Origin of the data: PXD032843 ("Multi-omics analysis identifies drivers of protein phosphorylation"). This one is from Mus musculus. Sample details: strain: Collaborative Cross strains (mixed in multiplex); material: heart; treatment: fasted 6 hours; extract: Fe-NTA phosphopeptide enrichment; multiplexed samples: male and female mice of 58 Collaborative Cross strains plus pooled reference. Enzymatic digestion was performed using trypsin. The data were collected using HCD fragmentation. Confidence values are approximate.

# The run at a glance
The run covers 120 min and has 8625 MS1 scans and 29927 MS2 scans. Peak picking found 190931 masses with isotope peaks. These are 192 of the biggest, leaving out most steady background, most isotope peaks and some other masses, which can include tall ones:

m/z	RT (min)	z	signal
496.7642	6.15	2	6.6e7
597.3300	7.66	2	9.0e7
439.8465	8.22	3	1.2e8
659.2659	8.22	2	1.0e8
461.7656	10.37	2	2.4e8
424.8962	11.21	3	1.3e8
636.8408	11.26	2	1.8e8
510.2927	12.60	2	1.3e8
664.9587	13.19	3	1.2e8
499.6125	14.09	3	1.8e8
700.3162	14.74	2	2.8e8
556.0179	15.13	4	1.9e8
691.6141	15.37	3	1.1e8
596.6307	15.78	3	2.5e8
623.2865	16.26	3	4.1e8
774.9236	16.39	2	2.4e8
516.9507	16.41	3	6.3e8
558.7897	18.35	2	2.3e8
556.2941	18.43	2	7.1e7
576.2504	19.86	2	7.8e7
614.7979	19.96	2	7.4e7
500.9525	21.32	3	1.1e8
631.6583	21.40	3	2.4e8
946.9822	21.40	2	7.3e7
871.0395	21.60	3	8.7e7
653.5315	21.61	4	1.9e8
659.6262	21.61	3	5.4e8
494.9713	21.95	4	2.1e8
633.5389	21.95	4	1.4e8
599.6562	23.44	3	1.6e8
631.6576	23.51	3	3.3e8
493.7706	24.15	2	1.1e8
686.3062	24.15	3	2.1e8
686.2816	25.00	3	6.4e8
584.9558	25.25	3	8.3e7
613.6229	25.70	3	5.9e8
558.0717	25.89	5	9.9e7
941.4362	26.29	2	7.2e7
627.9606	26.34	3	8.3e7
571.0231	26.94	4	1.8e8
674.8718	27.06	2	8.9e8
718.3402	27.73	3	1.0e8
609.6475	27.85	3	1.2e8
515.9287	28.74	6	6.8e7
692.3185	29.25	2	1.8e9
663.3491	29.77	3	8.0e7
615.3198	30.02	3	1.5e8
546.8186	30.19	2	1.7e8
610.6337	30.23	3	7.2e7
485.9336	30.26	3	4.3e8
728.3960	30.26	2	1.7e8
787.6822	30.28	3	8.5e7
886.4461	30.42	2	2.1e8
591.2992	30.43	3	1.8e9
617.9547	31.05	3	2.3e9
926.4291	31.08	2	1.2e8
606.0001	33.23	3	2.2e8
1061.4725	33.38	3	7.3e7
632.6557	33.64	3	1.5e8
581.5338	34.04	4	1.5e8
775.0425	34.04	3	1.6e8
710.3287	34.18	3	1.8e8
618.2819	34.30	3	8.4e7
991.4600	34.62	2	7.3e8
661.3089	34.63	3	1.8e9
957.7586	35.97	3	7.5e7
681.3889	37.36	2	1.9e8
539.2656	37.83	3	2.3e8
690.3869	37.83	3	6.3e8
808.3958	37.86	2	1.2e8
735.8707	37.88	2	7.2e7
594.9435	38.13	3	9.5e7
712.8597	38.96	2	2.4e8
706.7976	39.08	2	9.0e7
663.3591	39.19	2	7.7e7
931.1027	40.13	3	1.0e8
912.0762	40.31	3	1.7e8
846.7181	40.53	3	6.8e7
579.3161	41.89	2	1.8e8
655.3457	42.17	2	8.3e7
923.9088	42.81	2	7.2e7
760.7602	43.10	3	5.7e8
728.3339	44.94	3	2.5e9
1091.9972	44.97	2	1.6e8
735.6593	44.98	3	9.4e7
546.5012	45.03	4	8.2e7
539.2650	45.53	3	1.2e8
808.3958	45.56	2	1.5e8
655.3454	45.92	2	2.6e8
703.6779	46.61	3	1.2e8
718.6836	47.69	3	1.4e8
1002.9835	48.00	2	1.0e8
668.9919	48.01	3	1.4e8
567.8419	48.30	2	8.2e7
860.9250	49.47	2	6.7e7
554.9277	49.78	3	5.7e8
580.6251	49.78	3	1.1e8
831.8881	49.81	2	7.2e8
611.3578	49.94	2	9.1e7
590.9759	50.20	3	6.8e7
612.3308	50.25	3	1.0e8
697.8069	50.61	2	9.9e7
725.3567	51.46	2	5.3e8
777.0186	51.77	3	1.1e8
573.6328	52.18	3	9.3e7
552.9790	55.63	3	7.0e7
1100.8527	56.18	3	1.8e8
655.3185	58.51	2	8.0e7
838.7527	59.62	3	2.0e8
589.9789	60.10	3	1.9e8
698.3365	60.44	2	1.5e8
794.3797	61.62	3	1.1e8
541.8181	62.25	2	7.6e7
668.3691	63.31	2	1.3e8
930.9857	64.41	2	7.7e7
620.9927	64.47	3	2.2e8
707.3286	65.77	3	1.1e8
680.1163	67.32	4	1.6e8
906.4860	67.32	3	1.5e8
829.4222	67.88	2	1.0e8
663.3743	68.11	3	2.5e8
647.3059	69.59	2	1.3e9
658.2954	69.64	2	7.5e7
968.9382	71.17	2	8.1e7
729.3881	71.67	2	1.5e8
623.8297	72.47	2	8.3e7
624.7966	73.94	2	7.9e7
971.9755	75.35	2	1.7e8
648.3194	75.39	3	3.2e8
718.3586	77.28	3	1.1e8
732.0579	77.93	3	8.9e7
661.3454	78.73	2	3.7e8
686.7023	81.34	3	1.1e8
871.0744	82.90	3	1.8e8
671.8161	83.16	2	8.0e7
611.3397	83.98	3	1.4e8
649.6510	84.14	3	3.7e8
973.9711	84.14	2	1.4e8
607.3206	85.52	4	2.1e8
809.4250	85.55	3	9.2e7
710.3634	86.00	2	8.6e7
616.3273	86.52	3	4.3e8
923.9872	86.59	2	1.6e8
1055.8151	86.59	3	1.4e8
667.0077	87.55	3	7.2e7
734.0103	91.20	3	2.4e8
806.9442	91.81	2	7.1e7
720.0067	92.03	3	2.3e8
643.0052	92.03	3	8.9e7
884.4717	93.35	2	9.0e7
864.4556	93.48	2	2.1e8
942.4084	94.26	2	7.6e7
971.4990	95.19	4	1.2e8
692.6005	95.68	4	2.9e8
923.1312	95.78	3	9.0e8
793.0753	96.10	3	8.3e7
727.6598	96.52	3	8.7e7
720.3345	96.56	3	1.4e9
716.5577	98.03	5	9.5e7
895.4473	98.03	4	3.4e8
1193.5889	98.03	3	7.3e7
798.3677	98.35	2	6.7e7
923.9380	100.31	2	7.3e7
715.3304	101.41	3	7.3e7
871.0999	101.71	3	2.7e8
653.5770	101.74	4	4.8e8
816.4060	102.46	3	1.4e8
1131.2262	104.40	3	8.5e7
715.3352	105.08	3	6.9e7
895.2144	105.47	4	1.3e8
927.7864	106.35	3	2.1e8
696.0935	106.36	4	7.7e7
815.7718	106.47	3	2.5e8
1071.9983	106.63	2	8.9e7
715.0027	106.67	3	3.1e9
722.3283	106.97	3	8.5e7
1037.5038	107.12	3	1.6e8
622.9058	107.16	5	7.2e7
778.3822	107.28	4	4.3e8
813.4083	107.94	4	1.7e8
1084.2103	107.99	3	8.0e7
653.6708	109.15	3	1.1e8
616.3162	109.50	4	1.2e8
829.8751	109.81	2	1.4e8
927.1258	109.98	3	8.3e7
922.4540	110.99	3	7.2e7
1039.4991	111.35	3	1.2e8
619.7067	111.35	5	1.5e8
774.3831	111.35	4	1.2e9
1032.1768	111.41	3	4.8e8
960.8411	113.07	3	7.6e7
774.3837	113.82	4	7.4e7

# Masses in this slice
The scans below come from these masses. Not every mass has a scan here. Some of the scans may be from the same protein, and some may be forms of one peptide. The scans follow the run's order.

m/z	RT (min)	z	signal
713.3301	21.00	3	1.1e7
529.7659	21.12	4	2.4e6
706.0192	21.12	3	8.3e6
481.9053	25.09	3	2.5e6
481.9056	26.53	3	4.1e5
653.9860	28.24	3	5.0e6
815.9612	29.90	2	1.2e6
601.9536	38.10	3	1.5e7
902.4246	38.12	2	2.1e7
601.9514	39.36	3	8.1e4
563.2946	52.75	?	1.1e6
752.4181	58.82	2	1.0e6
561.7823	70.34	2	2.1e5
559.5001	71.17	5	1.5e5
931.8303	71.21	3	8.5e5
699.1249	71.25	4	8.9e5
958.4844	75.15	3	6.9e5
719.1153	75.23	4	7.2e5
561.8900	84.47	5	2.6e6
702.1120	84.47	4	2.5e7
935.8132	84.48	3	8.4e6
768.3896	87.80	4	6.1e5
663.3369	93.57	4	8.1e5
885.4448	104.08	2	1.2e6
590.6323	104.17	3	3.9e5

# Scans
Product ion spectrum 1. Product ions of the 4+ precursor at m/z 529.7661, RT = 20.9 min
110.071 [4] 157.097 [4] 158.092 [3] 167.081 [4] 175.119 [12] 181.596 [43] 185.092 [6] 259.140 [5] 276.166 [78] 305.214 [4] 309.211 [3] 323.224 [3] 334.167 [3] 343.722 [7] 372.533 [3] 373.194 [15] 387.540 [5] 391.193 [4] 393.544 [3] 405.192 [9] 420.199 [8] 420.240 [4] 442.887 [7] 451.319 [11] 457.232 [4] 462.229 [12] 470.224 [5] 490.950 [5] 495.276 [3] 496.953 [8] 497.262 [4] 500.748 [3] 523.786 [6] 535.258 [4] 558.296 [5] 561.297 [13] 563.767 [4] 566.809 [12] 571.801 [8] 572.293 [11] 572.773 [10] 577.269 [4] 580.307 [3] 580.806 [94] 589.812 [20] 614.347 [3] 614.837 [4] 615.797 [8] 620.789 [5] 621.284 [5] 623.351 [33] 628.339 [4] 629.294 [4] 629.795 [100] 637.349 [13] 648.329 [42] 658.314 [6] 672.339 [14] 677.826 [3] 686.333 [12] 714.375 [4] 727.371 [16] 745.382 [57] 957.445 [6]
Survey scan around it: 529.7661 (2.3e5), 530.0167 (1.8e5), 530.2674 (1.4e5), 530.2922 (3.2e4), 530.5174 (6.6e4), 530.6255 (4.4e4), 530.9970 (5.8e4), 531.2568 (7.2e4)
What each peak is:
175.119  y1 +R
276.166  y2 +T
391.193  y3 +D
462.229  y4 +A
561.297  y5 +V
648.329  y6 +S
745.382  y7 +P
373.194  y7(2+)
309.211  b2(2+) +[TMTpro]-RR
457.232  b4(2+) +S[Phospho]E
500.748  b5(2+) +S
334.167  b5(3+)
572.773  b7(2+) +SG
629.795  b8(2+) +N
420.199  b8(3+)
686.333  b9(2+) +L
158.092  y1-NH3
259.140  y2-NH3
727.371  y7-H2O
658.314  y13-NH3(2+)
343.722  b3-H3PO4(2+)
495.276  b6-H3PO4(2+)
535.258  b6-H2O(2+)
523.786  b7-H3PO4(2+)
563.767  b7-H2O(2+)
580.806  b8-H3PO4(2+)
620.789  b8-H2O(2+)
621.284  b8-NH3(2+)
637.349  b9-H3PO4(2+)
677.826  b9-NH3(2+)
157.097  internal PS-CO
167.081  internal PS-H2O
185.092  internal PS
470.224  internal PSVAD
305.214  tag ion
Candidates:
1) [TMTpro]-RRS[Phospho]ESSGNLPSVADTR, probability 0.95

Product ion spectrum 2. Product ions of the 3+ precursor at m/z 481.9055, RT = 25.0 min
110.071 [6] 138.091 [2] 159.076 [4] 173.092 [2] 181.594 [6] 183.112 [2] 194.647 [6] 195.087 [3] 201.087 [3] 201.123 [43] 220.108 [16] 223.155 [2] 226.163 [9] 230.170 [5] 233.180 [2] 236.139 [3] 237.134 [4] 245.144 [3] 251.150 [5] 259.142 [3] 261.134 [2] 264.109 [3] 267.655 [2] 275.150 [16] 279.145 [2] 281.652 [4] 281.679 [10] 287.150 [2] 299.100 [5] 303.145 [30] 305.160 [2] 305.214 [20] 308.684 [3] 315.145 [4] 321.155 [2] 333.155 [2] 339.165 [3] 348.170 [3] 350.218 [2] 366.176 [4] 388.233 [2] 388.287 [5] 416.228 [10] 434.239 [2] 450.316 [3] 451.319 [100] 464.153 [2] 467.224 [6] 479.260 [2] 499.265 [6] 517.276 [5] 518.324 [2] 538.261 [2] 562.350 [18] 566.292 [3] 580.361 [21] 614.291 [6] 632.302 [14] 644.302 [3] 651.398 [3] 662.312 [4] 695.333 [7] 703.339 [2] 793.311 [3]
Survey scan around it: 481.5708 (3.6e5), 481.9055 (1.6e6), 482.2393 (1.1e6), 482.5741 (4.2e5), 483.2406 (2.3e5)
What each peak is:
451.319  y1 +K[TMTpro]
226.163  y1(2+)
580.361  y2 +E
651.398  y3 +A
793.311  b4
562.350  y2-H2O
281.679  y2-H2O(2+)
695.333  b4-H3PO4
305.214  tag ion
Candidates:
1) [TMTpro]-SS[Phospho]SM[Oxidation]AEK[TMTpro], probability 0.40
2) [TMTpro]-S[Phospho]SSM[Oxidation]AEK[TMTpro], probability 0.30
3) [TMTpro]-SSS[Phospho]M[Oxidation]AEK[TMTpro], probability 0.20
The peaks do not settle the modification site.

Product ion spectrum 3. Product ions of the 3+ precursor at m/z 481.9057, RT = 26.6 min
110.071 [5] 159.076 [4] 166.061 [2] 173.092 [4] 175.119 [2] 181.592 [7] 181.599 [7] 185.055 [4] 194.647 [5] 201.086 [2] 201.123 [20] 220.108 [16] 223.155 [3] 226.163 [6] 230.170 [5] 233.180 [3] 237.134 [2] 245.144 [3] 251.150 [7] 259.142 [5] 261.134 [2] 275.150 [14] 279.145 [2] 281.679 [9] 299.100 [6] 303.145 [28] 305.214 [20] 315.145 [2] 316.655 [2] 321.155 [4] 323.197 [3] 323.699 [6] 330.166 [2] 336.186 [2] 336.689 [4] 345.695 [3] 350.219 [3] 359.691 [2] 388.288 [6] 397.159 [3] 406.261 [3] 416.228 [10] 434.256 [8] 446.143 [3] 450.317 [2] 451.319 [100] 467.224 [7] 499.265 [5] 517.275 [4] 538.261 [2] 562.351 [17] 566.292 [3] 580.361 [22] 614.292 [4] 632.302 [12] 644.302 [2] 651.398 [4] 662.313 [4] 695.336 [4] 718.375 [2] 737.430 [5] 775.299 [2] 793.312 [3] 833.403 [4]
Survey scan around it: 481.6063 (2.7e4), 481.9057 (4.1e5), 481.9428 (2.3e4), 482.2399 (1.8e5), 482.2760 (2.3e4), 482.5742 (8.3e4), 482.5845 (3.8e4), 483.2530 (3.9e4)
What each peak is:
451.319  y1 +K[TMTpro]
226.163  y1(2+)
580.361  y2 +E
651.398  y3 +A
793.312  b4
562.351  y2-H2O
281.679  y2-H2O(2+)
695.336  b4-H3PO4
775.299  b4-H2O
305.214  tag ion
Candidates:
1) [TMTpro]-SS[Phospho]SM[Oxidation]AEK[TMTpro], probability 0.50
2) [TMTpro]-S[Phospho]SSM[Oxidation]AEK[TMTpro], probability 0.35
3) [TMTpro]-SSS[Phospho]M[Oxidation]AEK[TMTpro], probability 0.05
The peaks do not settle the modification site.

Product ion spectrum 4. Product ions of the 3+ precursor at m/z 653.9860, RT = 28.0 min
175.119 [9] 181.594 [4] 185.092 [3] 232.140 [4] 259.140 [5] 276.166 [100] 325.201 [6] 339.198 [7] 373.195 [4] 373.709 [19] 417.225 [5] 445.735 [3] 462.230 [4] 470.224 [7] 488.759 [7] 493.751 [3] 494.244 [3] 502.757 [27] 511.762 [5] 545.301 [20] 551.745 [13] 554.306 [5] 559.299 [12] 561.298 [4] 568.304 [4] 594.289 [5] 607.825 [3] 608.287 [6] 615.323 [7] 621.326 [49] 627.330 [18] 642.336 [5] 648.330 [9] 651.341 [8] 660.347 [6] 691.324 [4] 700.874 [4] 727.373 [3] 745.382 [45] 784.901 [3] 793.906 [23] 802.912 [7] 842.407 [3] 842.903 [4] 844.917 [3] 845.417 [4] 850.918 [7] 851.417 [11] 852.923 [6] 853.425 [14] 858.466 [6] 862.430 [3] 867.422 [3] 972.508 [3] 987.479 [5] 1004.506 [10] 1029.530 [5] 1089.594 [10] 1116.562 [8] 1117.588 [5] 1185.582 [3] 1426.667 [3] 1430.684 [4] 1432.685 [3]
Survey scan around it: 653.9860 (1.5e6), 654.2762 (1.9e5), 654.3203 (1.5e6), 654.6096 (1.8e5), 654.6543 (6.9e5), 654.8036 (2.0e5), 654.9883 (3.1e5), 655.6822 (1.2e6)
Compared with scan 1, the neutral mass is about 156.10 Da lighter. Recurring here: that scan's y1, y2, y4, y5, y6, y7 and y7(2+). Moved by the same mass, divided by the ion's charge: that scan's b8(2+) to 551.745 (b7(2+) here), b9(2+) to 608.287 (b8(2+) here).
What each peak is:
175.119  y1 +R
276.166  y2 +T
462.230  y4 +AD
561.298  y5 +V
648.330  y6 +S
745.382  y7 +P
373.195  y7(2+)
858.466  y8 +L
972.508  y9 +N
1029.530  y10 +G
1116.562  y11 +S
339.198  b3(2+) +[TMTpro]-RSE
551.745  b7(2+)
608.287  b8(2+) +L
842.903  b13(2+)
259.140  y2-NH3
727.373  y7-H2O
1185.582  y12-H3PO4
373.709  b4-H3PO4(2+)
417.225  b5-H3PO4(2+)
445.735  b6-H3PO4(2+)
1004.506  b7-H3PO4
502.757  b7-H3PO4(2+)
1117.588  b8-H3PO4
559.299  b8-H3PO4(2+)
607.825  b9-H3PO4(2+)
651.341  b10-H3PO4(2+)
691.324  b10-H2O(2+)
700.874  b11-H3PO4(2+)
793.906  b13-H3PO4(2+)
621.326  parent-H3PO4(3+)
185.092  internal PS
470.224  internal PSVAD
Candidates:
1) [TMTpro]-RSES[Phospho]SGNLPSVADTR, probability 0.98

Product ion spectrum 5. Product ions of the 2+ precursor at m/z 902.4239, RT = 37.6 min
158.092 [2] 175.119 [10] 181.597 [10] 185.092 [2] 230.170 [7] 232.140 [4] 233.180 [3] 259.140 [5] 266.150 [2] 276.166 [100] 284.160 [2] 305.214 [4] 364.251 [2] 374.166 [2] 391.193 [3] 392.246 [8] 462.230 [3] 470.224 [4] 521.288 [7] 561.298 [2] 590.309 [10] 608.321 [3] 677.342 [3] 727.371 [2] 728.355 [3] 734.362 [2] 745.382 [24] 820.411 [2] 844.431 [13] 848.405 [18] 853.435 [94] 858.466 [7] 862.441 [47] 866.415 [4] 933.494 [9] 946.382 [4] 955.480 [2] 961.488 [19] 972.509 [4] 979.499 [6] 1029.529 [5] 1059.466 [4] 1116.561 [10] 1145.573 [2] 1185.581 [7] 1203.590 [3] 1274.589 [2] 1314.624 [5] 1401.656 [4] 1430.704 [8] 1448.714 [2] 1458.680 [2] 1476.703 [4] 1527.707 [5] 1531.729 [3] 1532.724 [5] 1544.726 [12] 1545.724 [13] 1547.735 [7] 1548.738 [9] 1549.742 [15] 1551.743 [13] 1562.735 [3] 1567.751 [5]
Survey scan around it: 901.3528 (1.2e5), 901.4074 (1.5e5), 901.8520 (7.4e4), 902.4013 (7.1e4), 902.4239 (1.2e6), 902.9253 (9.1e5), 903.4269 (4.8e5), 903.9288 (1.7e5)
Against scan 4, the neutral mass is about 156.10 Da lighter. Recurring here: scan 4's y2, y4, y5, y7, y8, y9, y10 and y11.
What each peak is:
175.119  y1 +R
276.166  y2 +T
391.193  y3 +D
462.230  y4 +A
561.298  y5 +V
745.382  y7 +PS
858.466  y8 +L
972.509  y9 +N
1029.529  y10 +G
1116.561  y11 +S
392.246  b1 +[TMTpro]-S
521.288  b2 +E
946.382  b6
1059.466  b7 +L
158.092  y1-NH3
259.140  y2-NH3
374.166  y3-NH3
727.371  y7-H2O
728.355  y7-NH3
955.480  y9-NH3
1185.581  y12-H3PO4
1314.624  y13-H3PO4
590.309  b3-H3PO4
677.342  b4-H3PO4
734.362  b5-H3PO4
848.405  b6-H3PO4
961.488  b7-H3PO4
1145.573  b9-H3PO4
1430.704  b12-H3PO4
364.251  a1
853.435  parent-H3PO4(2+)
185.092  internal PS
266.150  internal PSV-H2O
284.160  internal PSV
470.224  internal PSVAD
305.214  tag ion
Candidates:
1) [TMTpro]-SES[Phospho]SGNLPSVADTR, probability 0.70
2) [TMTpro]-SESS[Phospho]GNLPSVADTR, probability 0.25
The peaks do not settle the modification site.

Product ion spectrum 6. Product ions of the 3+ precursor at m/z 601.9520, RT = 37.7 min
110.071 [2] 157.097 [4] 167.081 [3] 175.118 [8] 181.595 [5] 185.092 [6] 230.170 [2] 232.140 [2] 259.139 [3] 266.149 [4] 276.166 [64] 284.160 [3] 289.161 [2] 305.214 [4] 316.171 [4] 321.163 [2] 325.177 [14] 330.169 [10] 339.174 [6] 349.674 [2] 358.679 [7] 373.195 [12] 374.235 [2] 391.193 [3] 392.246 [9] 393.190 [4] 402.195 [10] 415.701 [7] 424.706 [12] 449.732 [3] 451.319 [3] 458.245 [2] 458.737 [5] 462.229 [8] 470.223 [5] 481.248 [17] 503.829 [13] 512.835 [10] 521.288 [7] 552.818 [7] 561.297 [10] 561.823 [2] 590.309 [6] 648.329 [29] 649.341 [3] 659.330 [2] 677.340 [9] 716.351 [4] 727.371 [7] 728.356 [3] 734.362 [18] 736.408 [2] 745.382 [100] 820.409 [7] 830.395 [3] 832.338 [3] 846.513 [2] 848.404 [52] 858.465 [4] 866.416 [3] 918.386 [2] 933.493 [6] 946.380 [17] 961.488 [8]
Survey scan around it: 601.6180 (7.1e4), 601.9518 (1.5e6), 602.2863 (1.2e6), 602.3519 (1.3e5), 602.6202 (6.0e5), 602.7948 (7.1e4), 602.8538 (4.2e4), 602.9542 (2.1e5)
Against scan 4, this peptide measures about 156.10 Da lighter. The peaks in common include scan 4's y1, y2, y4, y5, y6, y7, y7(2+) and y8.
What each peak is:
175.118  y1 +R
276.166  y2 +T
391.193  y3 +D
462.229  y4 +A
561.297  y5 +V
648.329  y6 +S
745.382  y7 +P
373.195  y7(2+)
858.465  y8 +L
392.246  b1 +[TMTpro]-S
521.288  b2 +E
832.338  b5 +S[Phospho]SG
946.380  b6 +N
259.139  y2-NH3
727.371  y7-H2O
728.356  y7-NH3
590.309  b3-H3PO4
677.340  b4-H3PO4
734.362  b5-H3PO4
848.404  b6-H3PO4
961.488  b7-H3PO4
918.386  a6
157.097  internal PS-CO
167.081  internal PS-H2O
185.092  internal PS
266.149  internal PSV-H2O
284.160  internal PSV
470.223  internal PSVAD
305.214  tag ion
Candidates:
1) [TMTpro]-SES[Phospho]SGNLPSVADTR, probability 0.80
2) [TMTpro]-SESS[Phospho]GNLPSVADTR, probability 0.15
The peaks do not settle the modification site.

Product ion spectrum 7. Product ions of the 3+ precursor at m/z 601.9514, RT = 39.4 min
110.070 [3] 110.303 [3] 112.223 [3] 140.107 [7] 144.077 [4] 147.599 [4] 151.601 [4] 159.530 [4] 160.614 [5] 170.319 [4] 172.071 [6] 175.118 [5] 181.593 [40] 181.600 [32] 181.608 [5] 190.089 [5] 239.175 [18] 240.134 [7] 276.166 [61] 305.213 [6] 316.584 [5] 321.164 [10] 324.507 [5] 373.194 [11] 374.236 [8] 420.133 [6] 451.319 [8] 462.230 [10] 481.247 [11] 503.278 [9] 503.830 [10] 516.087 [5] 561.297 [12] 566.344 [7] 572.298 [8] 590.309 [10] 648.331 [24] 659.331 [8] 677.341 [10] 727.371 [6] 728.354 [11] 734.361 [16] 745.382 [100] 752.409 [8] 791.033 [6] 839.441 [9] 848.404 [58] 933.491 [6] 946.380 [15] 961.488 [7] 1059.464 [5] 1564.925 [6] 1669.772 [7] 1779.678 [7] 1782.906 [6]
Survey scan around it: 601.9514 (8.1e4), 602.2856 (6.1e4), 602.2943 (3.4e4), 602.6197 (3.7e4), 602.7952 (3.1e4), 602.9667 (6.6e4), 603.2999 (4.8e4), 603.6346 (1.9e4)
Compared with scan 4, this peptide measures about 156.10 Da lighter. The peaks in common include that scan's y1, y2, y4, y5, y6, y7 and y7(2+).
What each peak is:
175.118  y1 +R
276.166  y2 +T
462.230  y4 +AD
561.297  y5 +V
648.331  y6 +S
745.382  y7 +P
373.194  y7(2+)
946.380  b6
1059.464  b7 +L
727.371  y7-H2O
728.354  y7-NH3
503.278  b2-H3PO4
590.309  b3-H3PO4
677.341  b4-H3PO4
734.361  b5-H3PO4
848.404  b6-H3PO4
961.488  b7-H3PO4
144.077  internal GN-CO
172.071  internal GN
305.213  tag ion
Candidates:
1) [TMTpro]-S[Phospho]ESSGNLPSVADTR, probability 0.80
2) [TMTpro]-SES[Phospho]SGNLPSVADTR, probability 0.15
3) [TMTpro]-SESS[Phospho]GNLPSVADTR, probability 0.05
The peaks do not settle the modification site.

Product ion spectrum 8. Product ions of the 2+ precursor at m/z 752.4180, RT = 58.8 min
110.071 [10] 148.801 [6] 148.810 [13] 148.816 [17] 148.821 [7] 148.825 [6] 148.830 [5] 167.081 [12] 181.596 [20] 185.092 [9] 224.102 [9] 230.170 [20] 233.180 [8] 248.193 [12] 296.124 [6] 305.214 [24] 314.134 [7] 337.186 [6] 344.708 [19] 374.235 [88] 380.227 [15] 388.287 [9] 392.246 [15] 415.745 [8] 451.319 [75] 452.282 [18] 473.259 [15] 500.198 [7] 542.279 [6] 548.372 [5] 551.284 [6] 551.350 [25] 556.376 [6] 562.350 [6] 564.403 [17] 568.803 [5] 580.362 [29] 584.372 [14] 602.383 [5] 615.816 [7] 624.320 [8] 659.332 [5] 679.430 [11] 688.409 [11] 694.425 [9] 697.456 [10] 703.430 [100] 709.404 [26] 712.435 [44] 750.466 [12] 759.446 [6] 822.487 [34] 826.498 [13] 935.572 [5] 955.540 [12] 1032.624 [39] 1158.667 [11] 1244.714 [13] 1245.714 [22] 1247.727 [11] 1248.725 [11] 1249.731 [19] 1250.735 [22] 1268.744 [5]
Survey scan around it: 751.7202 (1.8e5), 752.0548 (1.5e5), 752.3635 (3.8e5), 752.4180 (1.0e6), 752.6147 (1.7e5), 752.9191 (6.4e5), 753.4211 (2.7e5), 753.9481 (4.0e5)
What each peak is:
451.319  y1 +K[TMTpro]
580.362  y2 +E
709.404  y3 +E
822.487  y4 +L
935.572  y5 +I
1032.624  y6 +P
562.350  y2-H2O
584.372  b3-H3PO4
697.456  b4-H3PO4
826.498  b5-H3PO4
955.540  b6-H3PO4
703.430  parent-H3PO4(2+)
305.214  tag ion
Candidates:
1) [TMTpro]-S[Phospho]PILEEK[TMTpro], probability 0.99

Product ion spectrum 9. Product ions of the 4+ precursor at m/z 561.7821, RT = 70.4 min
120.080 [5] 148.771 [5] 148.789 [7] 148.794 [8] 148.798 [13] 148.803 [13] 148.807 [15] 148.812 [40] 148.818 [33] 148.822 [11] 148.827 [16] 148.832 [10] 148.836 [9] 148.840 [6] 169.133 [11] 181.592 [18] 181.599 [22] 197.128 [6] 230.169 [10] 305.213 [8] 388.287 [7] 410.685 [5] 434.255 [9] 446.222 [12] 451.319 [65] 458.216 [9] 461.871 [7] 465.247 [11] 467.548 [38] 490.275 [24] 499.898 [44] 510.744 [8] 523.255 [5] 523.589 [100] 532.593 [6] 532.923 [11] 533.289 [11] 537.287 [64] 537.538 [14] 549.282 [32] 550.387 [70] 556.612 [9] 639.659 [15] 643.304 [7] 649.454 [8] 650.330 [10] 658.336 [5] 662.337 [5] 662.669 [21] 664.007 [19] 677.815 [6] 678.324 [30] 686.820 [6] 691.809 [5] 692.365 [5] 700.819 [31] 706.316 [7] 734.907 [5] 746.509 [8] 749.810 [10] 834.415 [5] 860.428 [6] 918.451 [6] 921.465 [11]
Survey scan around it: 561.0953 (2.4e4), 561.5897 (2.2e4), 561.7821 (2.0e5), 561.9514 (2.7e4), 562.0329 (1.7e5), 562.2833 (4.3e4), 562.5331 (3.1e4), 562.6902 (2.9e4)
What each peak is: nothing assigned
Candidates: none found

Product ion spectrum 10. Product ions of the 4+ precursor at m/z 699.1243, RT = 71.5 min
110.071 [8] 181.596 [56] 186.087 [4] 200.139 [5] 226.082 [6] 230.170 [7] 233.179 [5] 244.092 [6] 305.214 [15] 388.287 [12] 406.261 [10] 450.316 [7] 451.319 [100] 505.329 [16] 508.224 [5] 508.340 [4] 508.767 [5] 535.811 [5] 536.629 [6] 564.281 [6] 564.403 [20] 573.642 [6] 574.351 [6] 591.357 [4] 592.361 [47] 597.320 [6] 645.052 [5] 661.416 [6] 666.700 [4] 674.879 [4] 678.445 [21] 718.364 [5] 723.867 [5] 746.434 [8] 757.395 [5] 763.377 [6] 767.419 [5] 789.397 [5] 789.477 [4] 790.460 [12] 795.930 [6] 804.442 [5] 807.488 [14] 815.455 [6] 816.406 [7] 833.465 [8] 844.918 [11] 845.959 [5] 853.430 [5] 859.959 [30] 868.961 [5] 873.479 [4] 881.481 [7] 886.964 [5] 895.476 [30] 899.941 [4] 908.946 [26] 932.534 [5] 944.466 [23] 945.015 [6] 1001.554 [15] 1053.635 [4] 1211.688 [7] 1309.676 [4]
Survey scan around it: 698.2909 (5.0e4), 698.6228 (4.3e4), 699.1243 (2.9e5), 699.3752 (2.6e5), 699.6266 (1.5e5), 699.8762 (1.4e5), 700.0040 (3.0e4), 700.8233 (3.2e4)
What each peak is:
451.319  y1 +K[TMTpro]
564.403  y2 +L
678.445  y3 +N
807.488  y4 +E
406.261  b1 +[TMTpro]-T
505.329  b2 +V
592.361  b3 +S
746.434  b5 +PG
833.465  b6 +S
932.534  b7 +V
1309.676  b10 +S[Phospho]PI
723.867  b11(2+) +H
816.406  b13(2+) +GQ
844.918  b14(2+) +G
908.946  b15(2+) +Q
944.466  b16(2+) +A
661.416  y3-NH3
789.477  y4-H2O
790.460  y4-NH3
574.351  b3-H2O
815.455  b6-H2O
1001.554  b8-H3PO4
1211.688  b10-H3PO4
674.879  b11-H3PO4(2+)
767.419  b13-H3PO4(2+)
795.930  b14-H3PO4(2+)
859.959  b15-H3PO4(2+)
899.941  b15-H2O(2+)
895.476  b16-H3PO4(2+)
945.015  b17-H3PO4(2+)
186.087  internal GQ
226.082  internal EN-H2O
244.092  internal EN
110.071  H immonium
305.214  tag ion
Candidates:
1) [TMTpro]-TVSPGSVS[Phospho]PIHGQGQAVENLK[TMTpro], probability 0.99

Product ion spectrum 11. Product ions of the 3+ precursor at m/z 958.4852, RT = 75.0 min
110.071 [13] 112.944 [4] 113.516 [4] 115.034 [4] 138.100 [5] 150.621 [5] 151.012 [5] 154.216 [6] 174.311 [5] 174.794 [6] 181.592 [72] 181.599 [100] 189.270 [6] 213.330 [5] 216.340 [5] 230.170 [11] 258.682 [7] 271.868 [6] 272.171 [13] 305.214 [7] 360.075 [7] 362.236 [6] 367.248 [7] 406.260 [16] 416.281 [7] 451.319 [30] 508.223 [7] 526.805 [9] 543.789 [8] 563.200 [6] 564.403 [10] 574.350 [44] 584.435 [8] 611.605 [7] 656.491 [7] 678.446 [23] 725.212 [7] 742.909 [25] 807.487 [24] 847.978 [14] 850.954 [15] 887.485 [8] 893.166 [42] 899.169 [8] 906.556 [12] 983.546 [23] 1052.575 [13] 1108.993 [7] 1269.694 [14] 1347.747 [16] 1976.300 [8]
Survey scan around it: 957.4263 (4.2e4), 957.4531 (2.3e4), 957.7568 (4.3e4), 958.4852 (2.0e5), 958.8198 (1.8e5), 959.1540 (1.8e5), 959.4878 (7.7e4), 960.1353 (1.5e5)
Compared with scan 10, the neutral mass is about 79.97 Da heavier. Shared peaks include that scan's b1, y1, y2, y3 and y4.
What each peak is:
451.319  y1 +K[TMTpro]
564.403  y2 +L
678.446  y3 +N
807.487  y4 +E
906.556  y5 +V
1347.747  y10
742.909  y11(2+) +H
847.978  y13(2+) +PI
406.260  b1 +[TMTpro]-T
1052.575  y18-H3PO4(2+)
574.350  b3-H3PO4
110.071  H immonium
305.214  tag ion
Candidates:
1) [TMTpro]-TVS[Phospho]PGSVS[Phospho]PIHGQGQAVENLK[TMTpro], probability 0.75
2) [TMTpro]-TVS[Phospho]PGS[Phospho]VSPIHGQGQAVENLK[TMTpro], probability 0.20
The peaks do not settle the modification site.

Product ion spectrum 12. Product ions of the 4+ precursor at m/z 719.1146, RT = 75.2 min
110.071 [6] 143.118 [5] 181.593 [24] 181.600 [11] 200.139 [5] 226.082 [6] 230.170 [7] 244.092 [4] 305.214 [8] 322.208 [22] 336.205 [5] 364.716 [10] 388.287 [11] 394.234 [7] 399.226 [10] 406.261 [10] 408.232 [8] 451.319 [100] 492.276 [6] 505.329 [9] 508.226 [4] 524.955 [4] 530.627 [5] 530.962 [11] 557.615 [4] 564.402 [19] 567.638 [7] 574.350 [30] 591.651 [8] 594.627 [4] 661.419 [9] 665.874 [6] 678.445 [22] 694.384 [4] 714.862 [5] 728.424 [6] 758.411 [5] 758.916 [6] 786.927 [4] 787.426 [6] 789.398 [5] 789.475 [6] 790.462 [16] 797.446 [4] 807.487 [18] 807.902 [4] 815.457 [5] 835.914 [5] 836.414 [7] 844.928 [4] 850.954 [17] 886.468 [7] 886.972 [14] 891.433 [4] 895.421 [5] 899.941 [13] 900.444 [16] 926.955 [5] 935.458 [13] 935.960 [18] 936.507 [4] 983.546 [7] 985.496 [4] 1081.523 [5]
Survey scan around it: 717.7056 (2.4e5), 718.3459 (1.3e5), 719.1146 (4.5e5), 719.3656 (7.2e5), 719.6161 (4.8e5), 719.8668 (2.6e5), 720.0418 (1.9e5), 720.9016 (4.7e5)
Against scan 10, the neutral mass is about 79.96 Da heavier. Shared peaks include that scan's b1, b2, y1, y2, y3 and y4.
What each peak is:
451.319  y1 +K[TMTpro]
564.402  y2 +L
678.445  y3 +N
807.487  y4 +E
406.261  b1 +[TMTpro]-T
505.329  b2 +V
661.419  y3-NH3
789.475  y4-H2O
790.462  y4-NH3
574.350  b3-H3PO4
728.424  b5-H3PO4
815.457  b6-H3PO4
895.421  b6-H2O
1081.523  b8-H3PO4
835.914  b14-H3PO4(2+)
899.941  b15-H3PO4(2+)
935.458  b16-H3PO4(2+)
714.862  parent-NH3(4+)
226.082  internal EN-H2O
244.092  internal EN
110.071  H immonium
305.214  tag ion
836.414  b14-H3PO4(2+) M+1
900.444  b15-H3PO4(2+) M+1
935.960  b16-H3PO4(2+) M+1
Candidates:
1) [TMTpro]-TVS[Phospho]PGSVS[Phospho]PIHGQGQAVENLK[TMTpro], probability 0.99

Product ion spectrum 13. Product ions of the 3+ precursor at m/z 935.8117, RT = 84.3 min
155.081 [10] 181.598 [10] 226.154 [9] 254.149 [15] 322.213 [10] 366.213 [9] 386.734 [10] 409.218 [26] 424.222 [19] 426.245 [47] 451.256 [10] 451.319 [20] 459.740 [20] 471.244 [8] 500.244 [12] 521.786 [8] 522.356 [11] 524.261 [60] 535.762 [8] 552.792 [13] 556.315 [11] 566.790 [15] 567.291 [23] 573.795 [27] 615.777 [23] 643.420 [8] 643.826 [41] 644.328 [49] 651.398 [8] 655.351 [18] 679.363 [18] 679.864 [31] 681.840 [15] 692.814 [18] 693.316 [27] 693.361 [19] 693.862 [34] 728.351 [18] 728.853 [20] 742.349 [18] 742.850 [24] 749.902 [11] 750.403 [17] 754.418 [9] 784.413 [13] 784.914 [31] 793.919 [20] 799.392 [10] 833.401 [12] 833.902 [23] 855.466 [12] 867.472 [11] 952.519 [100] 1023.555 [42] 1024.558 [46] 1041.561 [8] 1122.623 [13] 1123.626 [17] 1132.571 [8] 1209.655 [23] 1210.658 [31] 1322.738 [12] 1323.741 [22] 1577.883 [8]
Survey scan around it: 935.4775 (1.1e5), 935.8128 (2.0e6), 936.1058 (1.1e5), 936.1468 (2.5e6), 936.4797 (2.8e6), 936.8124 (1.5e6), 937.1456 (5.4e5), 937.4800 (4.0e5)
What each peak is:
426.245  y4
655.351  y6 +TQ
754.418  y7 +V
855.466  y8 +T
952.519  y9 +P
1023.555  y10 +A
1122.623  y11 +V
1209.655  y12 +S
1322.738  y13 +L
500.244  b5(2+)
535.762  b6(2+) +A
615.777  b7(2+) +C[Carbamidomethyl]
692.814  b9(2+) +PG
742.349  b10(2+) +V
409.218  y4-NH3
643.420  b3-H3PO4
322.213  b3-H3PO4(2+)
386.734  b4-H3PO4(2+)
451.256  b5-H3PO4(2+)
1132.571  b7-H3PO4
566.790  b7-H3PO4(2+)
643.826  b9-H3PO4(2+)
693.361  b10-H3PO4(2+)
749.902  b11-H3PO4(2+)
833.401  b12-H2O(2+)
155.081  internal PG
254.149  internal PGV
644.328  b9-H3PO4(2+) M+1
693.316  b9(2+) M+1
742.850  b10(2+) M+1
750.403  b11-H3PO4(2+) M+1
833.902  b12-H2O(2+) M+1
1024.558  y10 M+1
1123.626  y11 M+1
1210.658  y12 M+1
Candidates:
1) [TMTpro]-RLS[Phospho]EEAC[Carbamidomethyl]PGVLSVAPTVTQPPGR, probability 0.99

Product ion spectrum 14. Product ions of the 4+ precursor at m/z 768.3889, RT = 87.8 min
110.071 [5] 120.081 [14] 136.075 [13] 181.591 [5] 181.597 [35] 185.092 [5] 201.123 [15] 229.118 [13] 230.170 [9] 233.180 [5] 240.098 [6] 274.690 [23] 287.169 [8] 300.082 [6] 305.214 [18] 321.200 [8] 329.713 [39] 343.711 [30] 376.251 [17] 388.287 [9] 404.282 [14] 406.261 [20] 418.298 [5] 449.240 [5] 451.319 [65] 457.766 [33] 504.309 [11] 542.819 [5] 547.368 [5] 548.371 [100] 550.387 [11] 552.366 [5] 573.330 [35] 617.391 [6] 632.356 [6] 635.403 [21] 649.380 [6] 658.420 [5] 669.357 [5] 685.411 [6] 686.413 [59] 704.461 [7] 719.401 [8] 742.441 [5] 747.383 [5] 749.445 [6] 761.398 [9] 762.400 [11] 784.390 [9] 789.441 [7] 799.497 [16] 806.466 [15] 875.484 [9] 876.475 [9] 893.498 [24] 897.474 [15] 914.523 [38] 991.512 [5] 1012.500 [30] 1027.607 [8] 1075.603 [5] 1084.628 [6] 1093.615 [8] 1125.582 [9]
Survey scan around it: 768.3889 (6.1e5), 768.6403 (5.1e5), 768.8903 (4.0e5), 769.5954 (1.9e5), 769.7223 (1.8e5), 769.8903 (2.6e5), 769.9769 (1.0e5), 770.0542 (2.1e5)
What each peak is:
451.319  y1 +K[TMTpro]
548.371  y2 +P
274.690  y2(2+)
635.403  y3 +S
749.445  y4 +N
806.466  y5 +G
893.498  y6 +S
1093.615  y8 +SL
376.251  b1 +[TMTpro]-A
504.309  b2 +Q
784.390  b4 +S[Phospho]L
897.474  b5 +I
1012.500  b6 +D
1125.582  b7 +L
617.391  y3-H2O
789.441  y5-NH3
875.484  y6-H2O
876.475  y6-NH3
1075.603  y8-H2O
762.400  y13-NH3(2+)
573.330  b3-H3PO4
686.413  b4-H3PO4
799.497  b5-H3PO4
914.523  b6-H3PO4
1027.607  b7-H3PO4
1084.628  b8-H3PO4
185.092  internal SP
201.123  internal SL
229.118  internal ID
305.214  tag ion
Candidates:
1) [TMTpro]-AQS[Phospho]LIDLGSSSSTSSTASLSGNSPK[TMTpro], probability 0.99

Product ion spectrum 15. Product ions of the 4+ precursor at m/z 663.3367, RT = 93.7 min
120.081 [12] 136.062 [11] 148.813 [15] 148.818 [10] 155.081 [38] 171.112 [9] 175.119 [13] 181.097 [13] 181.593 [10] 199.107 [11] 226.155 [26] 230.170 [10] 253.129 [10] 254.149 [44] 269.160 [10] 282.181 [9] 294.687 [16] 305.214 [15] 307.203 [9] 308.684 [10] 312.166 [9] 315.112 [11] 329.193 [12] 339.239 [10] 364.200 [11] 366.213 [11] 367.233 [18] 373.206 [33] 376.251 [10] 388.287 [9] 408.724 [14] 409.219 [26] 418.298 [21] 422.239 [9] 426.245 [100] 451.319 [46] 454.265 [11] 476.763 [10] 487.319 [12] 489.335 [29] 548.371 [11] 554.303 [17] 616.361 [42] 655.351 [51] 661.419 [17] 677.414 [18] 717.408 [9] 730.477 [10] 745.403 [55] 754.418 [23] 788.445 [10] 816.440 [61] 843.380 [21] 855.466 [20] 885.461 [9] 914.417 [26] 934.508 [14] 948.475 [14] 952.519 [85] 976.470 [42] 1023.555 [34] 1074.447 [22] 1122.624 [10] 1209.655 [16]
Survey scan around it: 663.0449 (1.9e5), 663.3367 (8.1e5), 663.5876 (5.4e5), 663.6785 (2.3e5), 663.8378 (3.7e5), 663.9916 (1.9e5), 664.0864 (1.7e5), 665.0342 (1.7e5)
What each peak is:
175.119  y1 +R
329.193  y3 +PG
426.245  y4 +P
554.303  y5 +Q
655.351  y6 +T
754.418  y7 +V
855.466  y8 +T
952.519  y9 +P
476.763  y9(2+)
1023.555  y10 +A
1122.624  y11 +V
1209.655  y12 +S
788.445  y16(2+)
418.298  b1 +[TMTpro]-L
843.380  b4 +S[Phospho]EE
914.417  b5 +A
1074.447  b6 +C[Carbamidomethyl]
312.166  y3-NH3
409.219  y4-NH3
934.508  y9-H2O
487.319  b2-H3PO4
616.361  b3-H3PO4
745.403  b4-H3PO4
816.440  b5-H3PO4
976.470  b6-H3PO4
155.081  internal PG
171.112  internal VA
181.097  internal PT-H2O
199.107  internal PT
254.149  internal PGV
315.112  internal C[Carbamidomethyl]PG
367.233  internal PGVL
454.265  internal PGVLS
305.214  tag ion
Candidates:
1) [TMTpro]-LS[Phospho]EEAC[Carbamidomethyl]PGVLSVAPTVTQPPGR isolated at M+1, probability 0.99

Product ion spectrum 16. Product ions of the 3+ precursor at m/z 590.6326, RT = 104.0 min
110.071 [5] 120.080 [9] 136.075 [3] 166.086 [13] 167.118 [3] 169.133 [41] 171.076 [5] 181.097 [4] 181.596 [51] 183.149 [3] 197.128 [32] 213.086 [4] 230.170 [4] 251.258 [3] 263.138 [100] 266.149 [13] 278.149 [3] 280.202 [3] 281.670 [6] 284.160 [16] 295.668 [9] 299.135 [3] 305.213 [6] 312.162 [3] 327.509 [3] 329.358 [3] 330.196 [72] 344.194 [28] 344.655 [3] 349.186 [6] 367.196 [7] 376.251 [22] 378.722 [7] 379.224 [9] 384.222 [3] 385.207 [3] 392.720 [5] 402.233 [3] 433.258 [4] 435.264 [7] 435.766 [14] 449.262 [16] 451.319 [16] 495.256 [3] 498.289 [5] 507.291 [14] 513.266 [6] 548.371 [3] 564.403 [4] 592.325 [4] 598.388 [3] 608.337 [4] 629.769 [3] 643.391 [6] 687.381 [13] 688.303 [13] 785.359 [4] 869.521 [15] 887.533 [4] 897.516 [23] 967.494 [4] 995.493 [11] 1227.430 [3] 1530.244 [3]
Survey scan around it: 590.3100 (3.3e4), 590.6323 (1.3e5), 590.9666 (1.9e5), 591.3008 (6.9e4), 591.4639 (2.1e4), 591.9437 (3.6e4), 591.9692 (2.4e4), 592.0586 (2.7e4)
What each peak is:
166.086  y1 +F
263.138  y2 +P
376.251  b1 +[TMTpro]-A
507.291  b2 +M
688.303  b3 +T[Phospho]
785.359  b4 +P
995.493  b6 +PL
687.381  b4-H3PO4
897.516  b6-H3PO4
967.494  a6
266.149  internal PVS-H2O
284.160  internal PVS
385.207  internal PVST
513.266  internal PVSTQ
120.080  F immonium
305.213  tag ion
Candidates:
1) [TMTpro]-AMT[Phospho]PPLPVSTQPF, probability 0.99

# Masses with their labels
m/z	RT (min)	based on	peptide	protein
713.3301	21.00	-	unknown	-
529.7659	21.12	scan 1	[TMTpro]-RRS[Phospho]ESSGNLPSVADTR	Akap1
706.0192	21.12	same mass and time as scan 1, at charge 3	[TMTpro]-RRS[Phospho]ESSGNLPSVADTR	Akap1
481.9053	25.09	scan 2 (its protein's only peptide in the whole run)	[TMTpro]-SS[Phospho]SM[Oxidation]AEK[TMTpro] (site uncertain)	Bptf (rests on one peptide)
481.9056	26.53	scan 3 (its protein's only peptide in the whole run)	[TMTpro]-SS[Phospho]SM[Oxidation]AEK[TMTpro] (site uncertain)	Bptf (rests on one peptide)
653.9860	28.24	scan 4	[TMTpro]-RSES[Phospho]SGNLPSVADTR	Akap1
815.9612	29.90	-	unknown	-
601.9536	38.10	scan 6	[TMTpro]-SES[Phospho]SGNLPSVADTR (site uncertain)	Akap1
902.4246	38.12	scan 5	[TMTpro]-SES[Phospho]SGNLPSVADTR (site uncertain)	Akap1
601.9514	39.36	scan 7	[TMTpro]-S[Phospho]ESSGNLPSVADTR (site uncertain)	Akap1
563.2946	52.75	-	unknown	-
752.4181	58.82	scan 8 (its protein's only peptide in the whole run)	[TMTpro]-S[Phospho]PILEEK[TMTpro]	Bptf (rests on one peptide)
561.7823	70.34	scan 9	unknown	-
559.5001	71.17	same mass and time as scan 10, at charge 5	[TMTpro]-TVSPGSVS[Phospho]PIHGQGQAVENLK[TMTpro]	Itsn2
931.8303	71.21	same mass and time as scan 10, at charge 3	[TMTpro]-TVSPGSVS[Phospho]PIHGQGQAVENLK[TMTpro]	Itsn2
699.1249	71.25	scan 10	[TMTpro]-TVSPGSVS[Phospho]PIHGQGQAVENLK[TMTpro]	Itsn2
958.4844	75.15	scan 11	[TMTpro]-TVS[Phospho]PGSVS[Phospho]PIHGQGQAVENLK[TMTpro] (site uncertain)	Itsn2
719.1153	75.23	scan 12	[TMTpro]-TVS[Phospho]PGSVS[Phospho]PIHGQGQAVENLK[TMTpro]	Itsn2
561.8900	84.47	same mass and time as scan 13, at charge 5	[TMTpro]-RLS[Phospho]EEAC[Carbamidomethyl]PGVLSVAPTVTQPPGR	Akap1
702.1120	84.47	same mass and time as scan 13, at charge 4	[TMTpro]-RLS[Phospho]EEAC[Carbamidomethyl]PGVLSVAPTVTQPPGR	Akap1
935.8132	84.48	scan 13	[TMTpro]-RLS[Phospho]EEAC[Carbamidomethyl]PGVLSVAPTVTQPPGR	Akap1
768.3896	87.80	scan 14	[TMTpro]-AQS[Phospho]LIDLGSSSSTSSTASLSGNSPK[TMTpro]	Itsn2
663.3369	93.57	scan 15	[TMTpro]-LS[Phospho]EEAC[Carbamidomethyl]PGVLSVAPTVTQPPGR isolated at M+1	Akap1
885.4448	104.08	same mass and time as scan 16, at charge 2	[TMTpro]-AMT[Phospho]PPLPVSTQPF	Akap1
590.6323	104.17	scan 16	[TMTpro]-AMT[Phospho]PPLPVSTQPF	Akap1

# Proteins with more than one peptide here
- Scans 1, 4, 5, 6, 7, 13, 15 and 16: 6 peptides of A-kinase anchor protein 1, mitochondrial (Akap1, O08715). These scans cover residues 53-75, 99-114 and 485-497 of its 857 residues.
- Scans 2, 3 and 8: 2 peptides of Bromodomain PHD finger transcription factor (Bptf, A2A654). These scans cover residues 228-234 and 681-687 of its 3036 residues.
- Scans 10, 11, 12 and 14: 2 peptides of Intersectin-2 (Itsn2, Q9Z0R6). These scans cover residues 209-233 and 836-856 of its 1659 residues.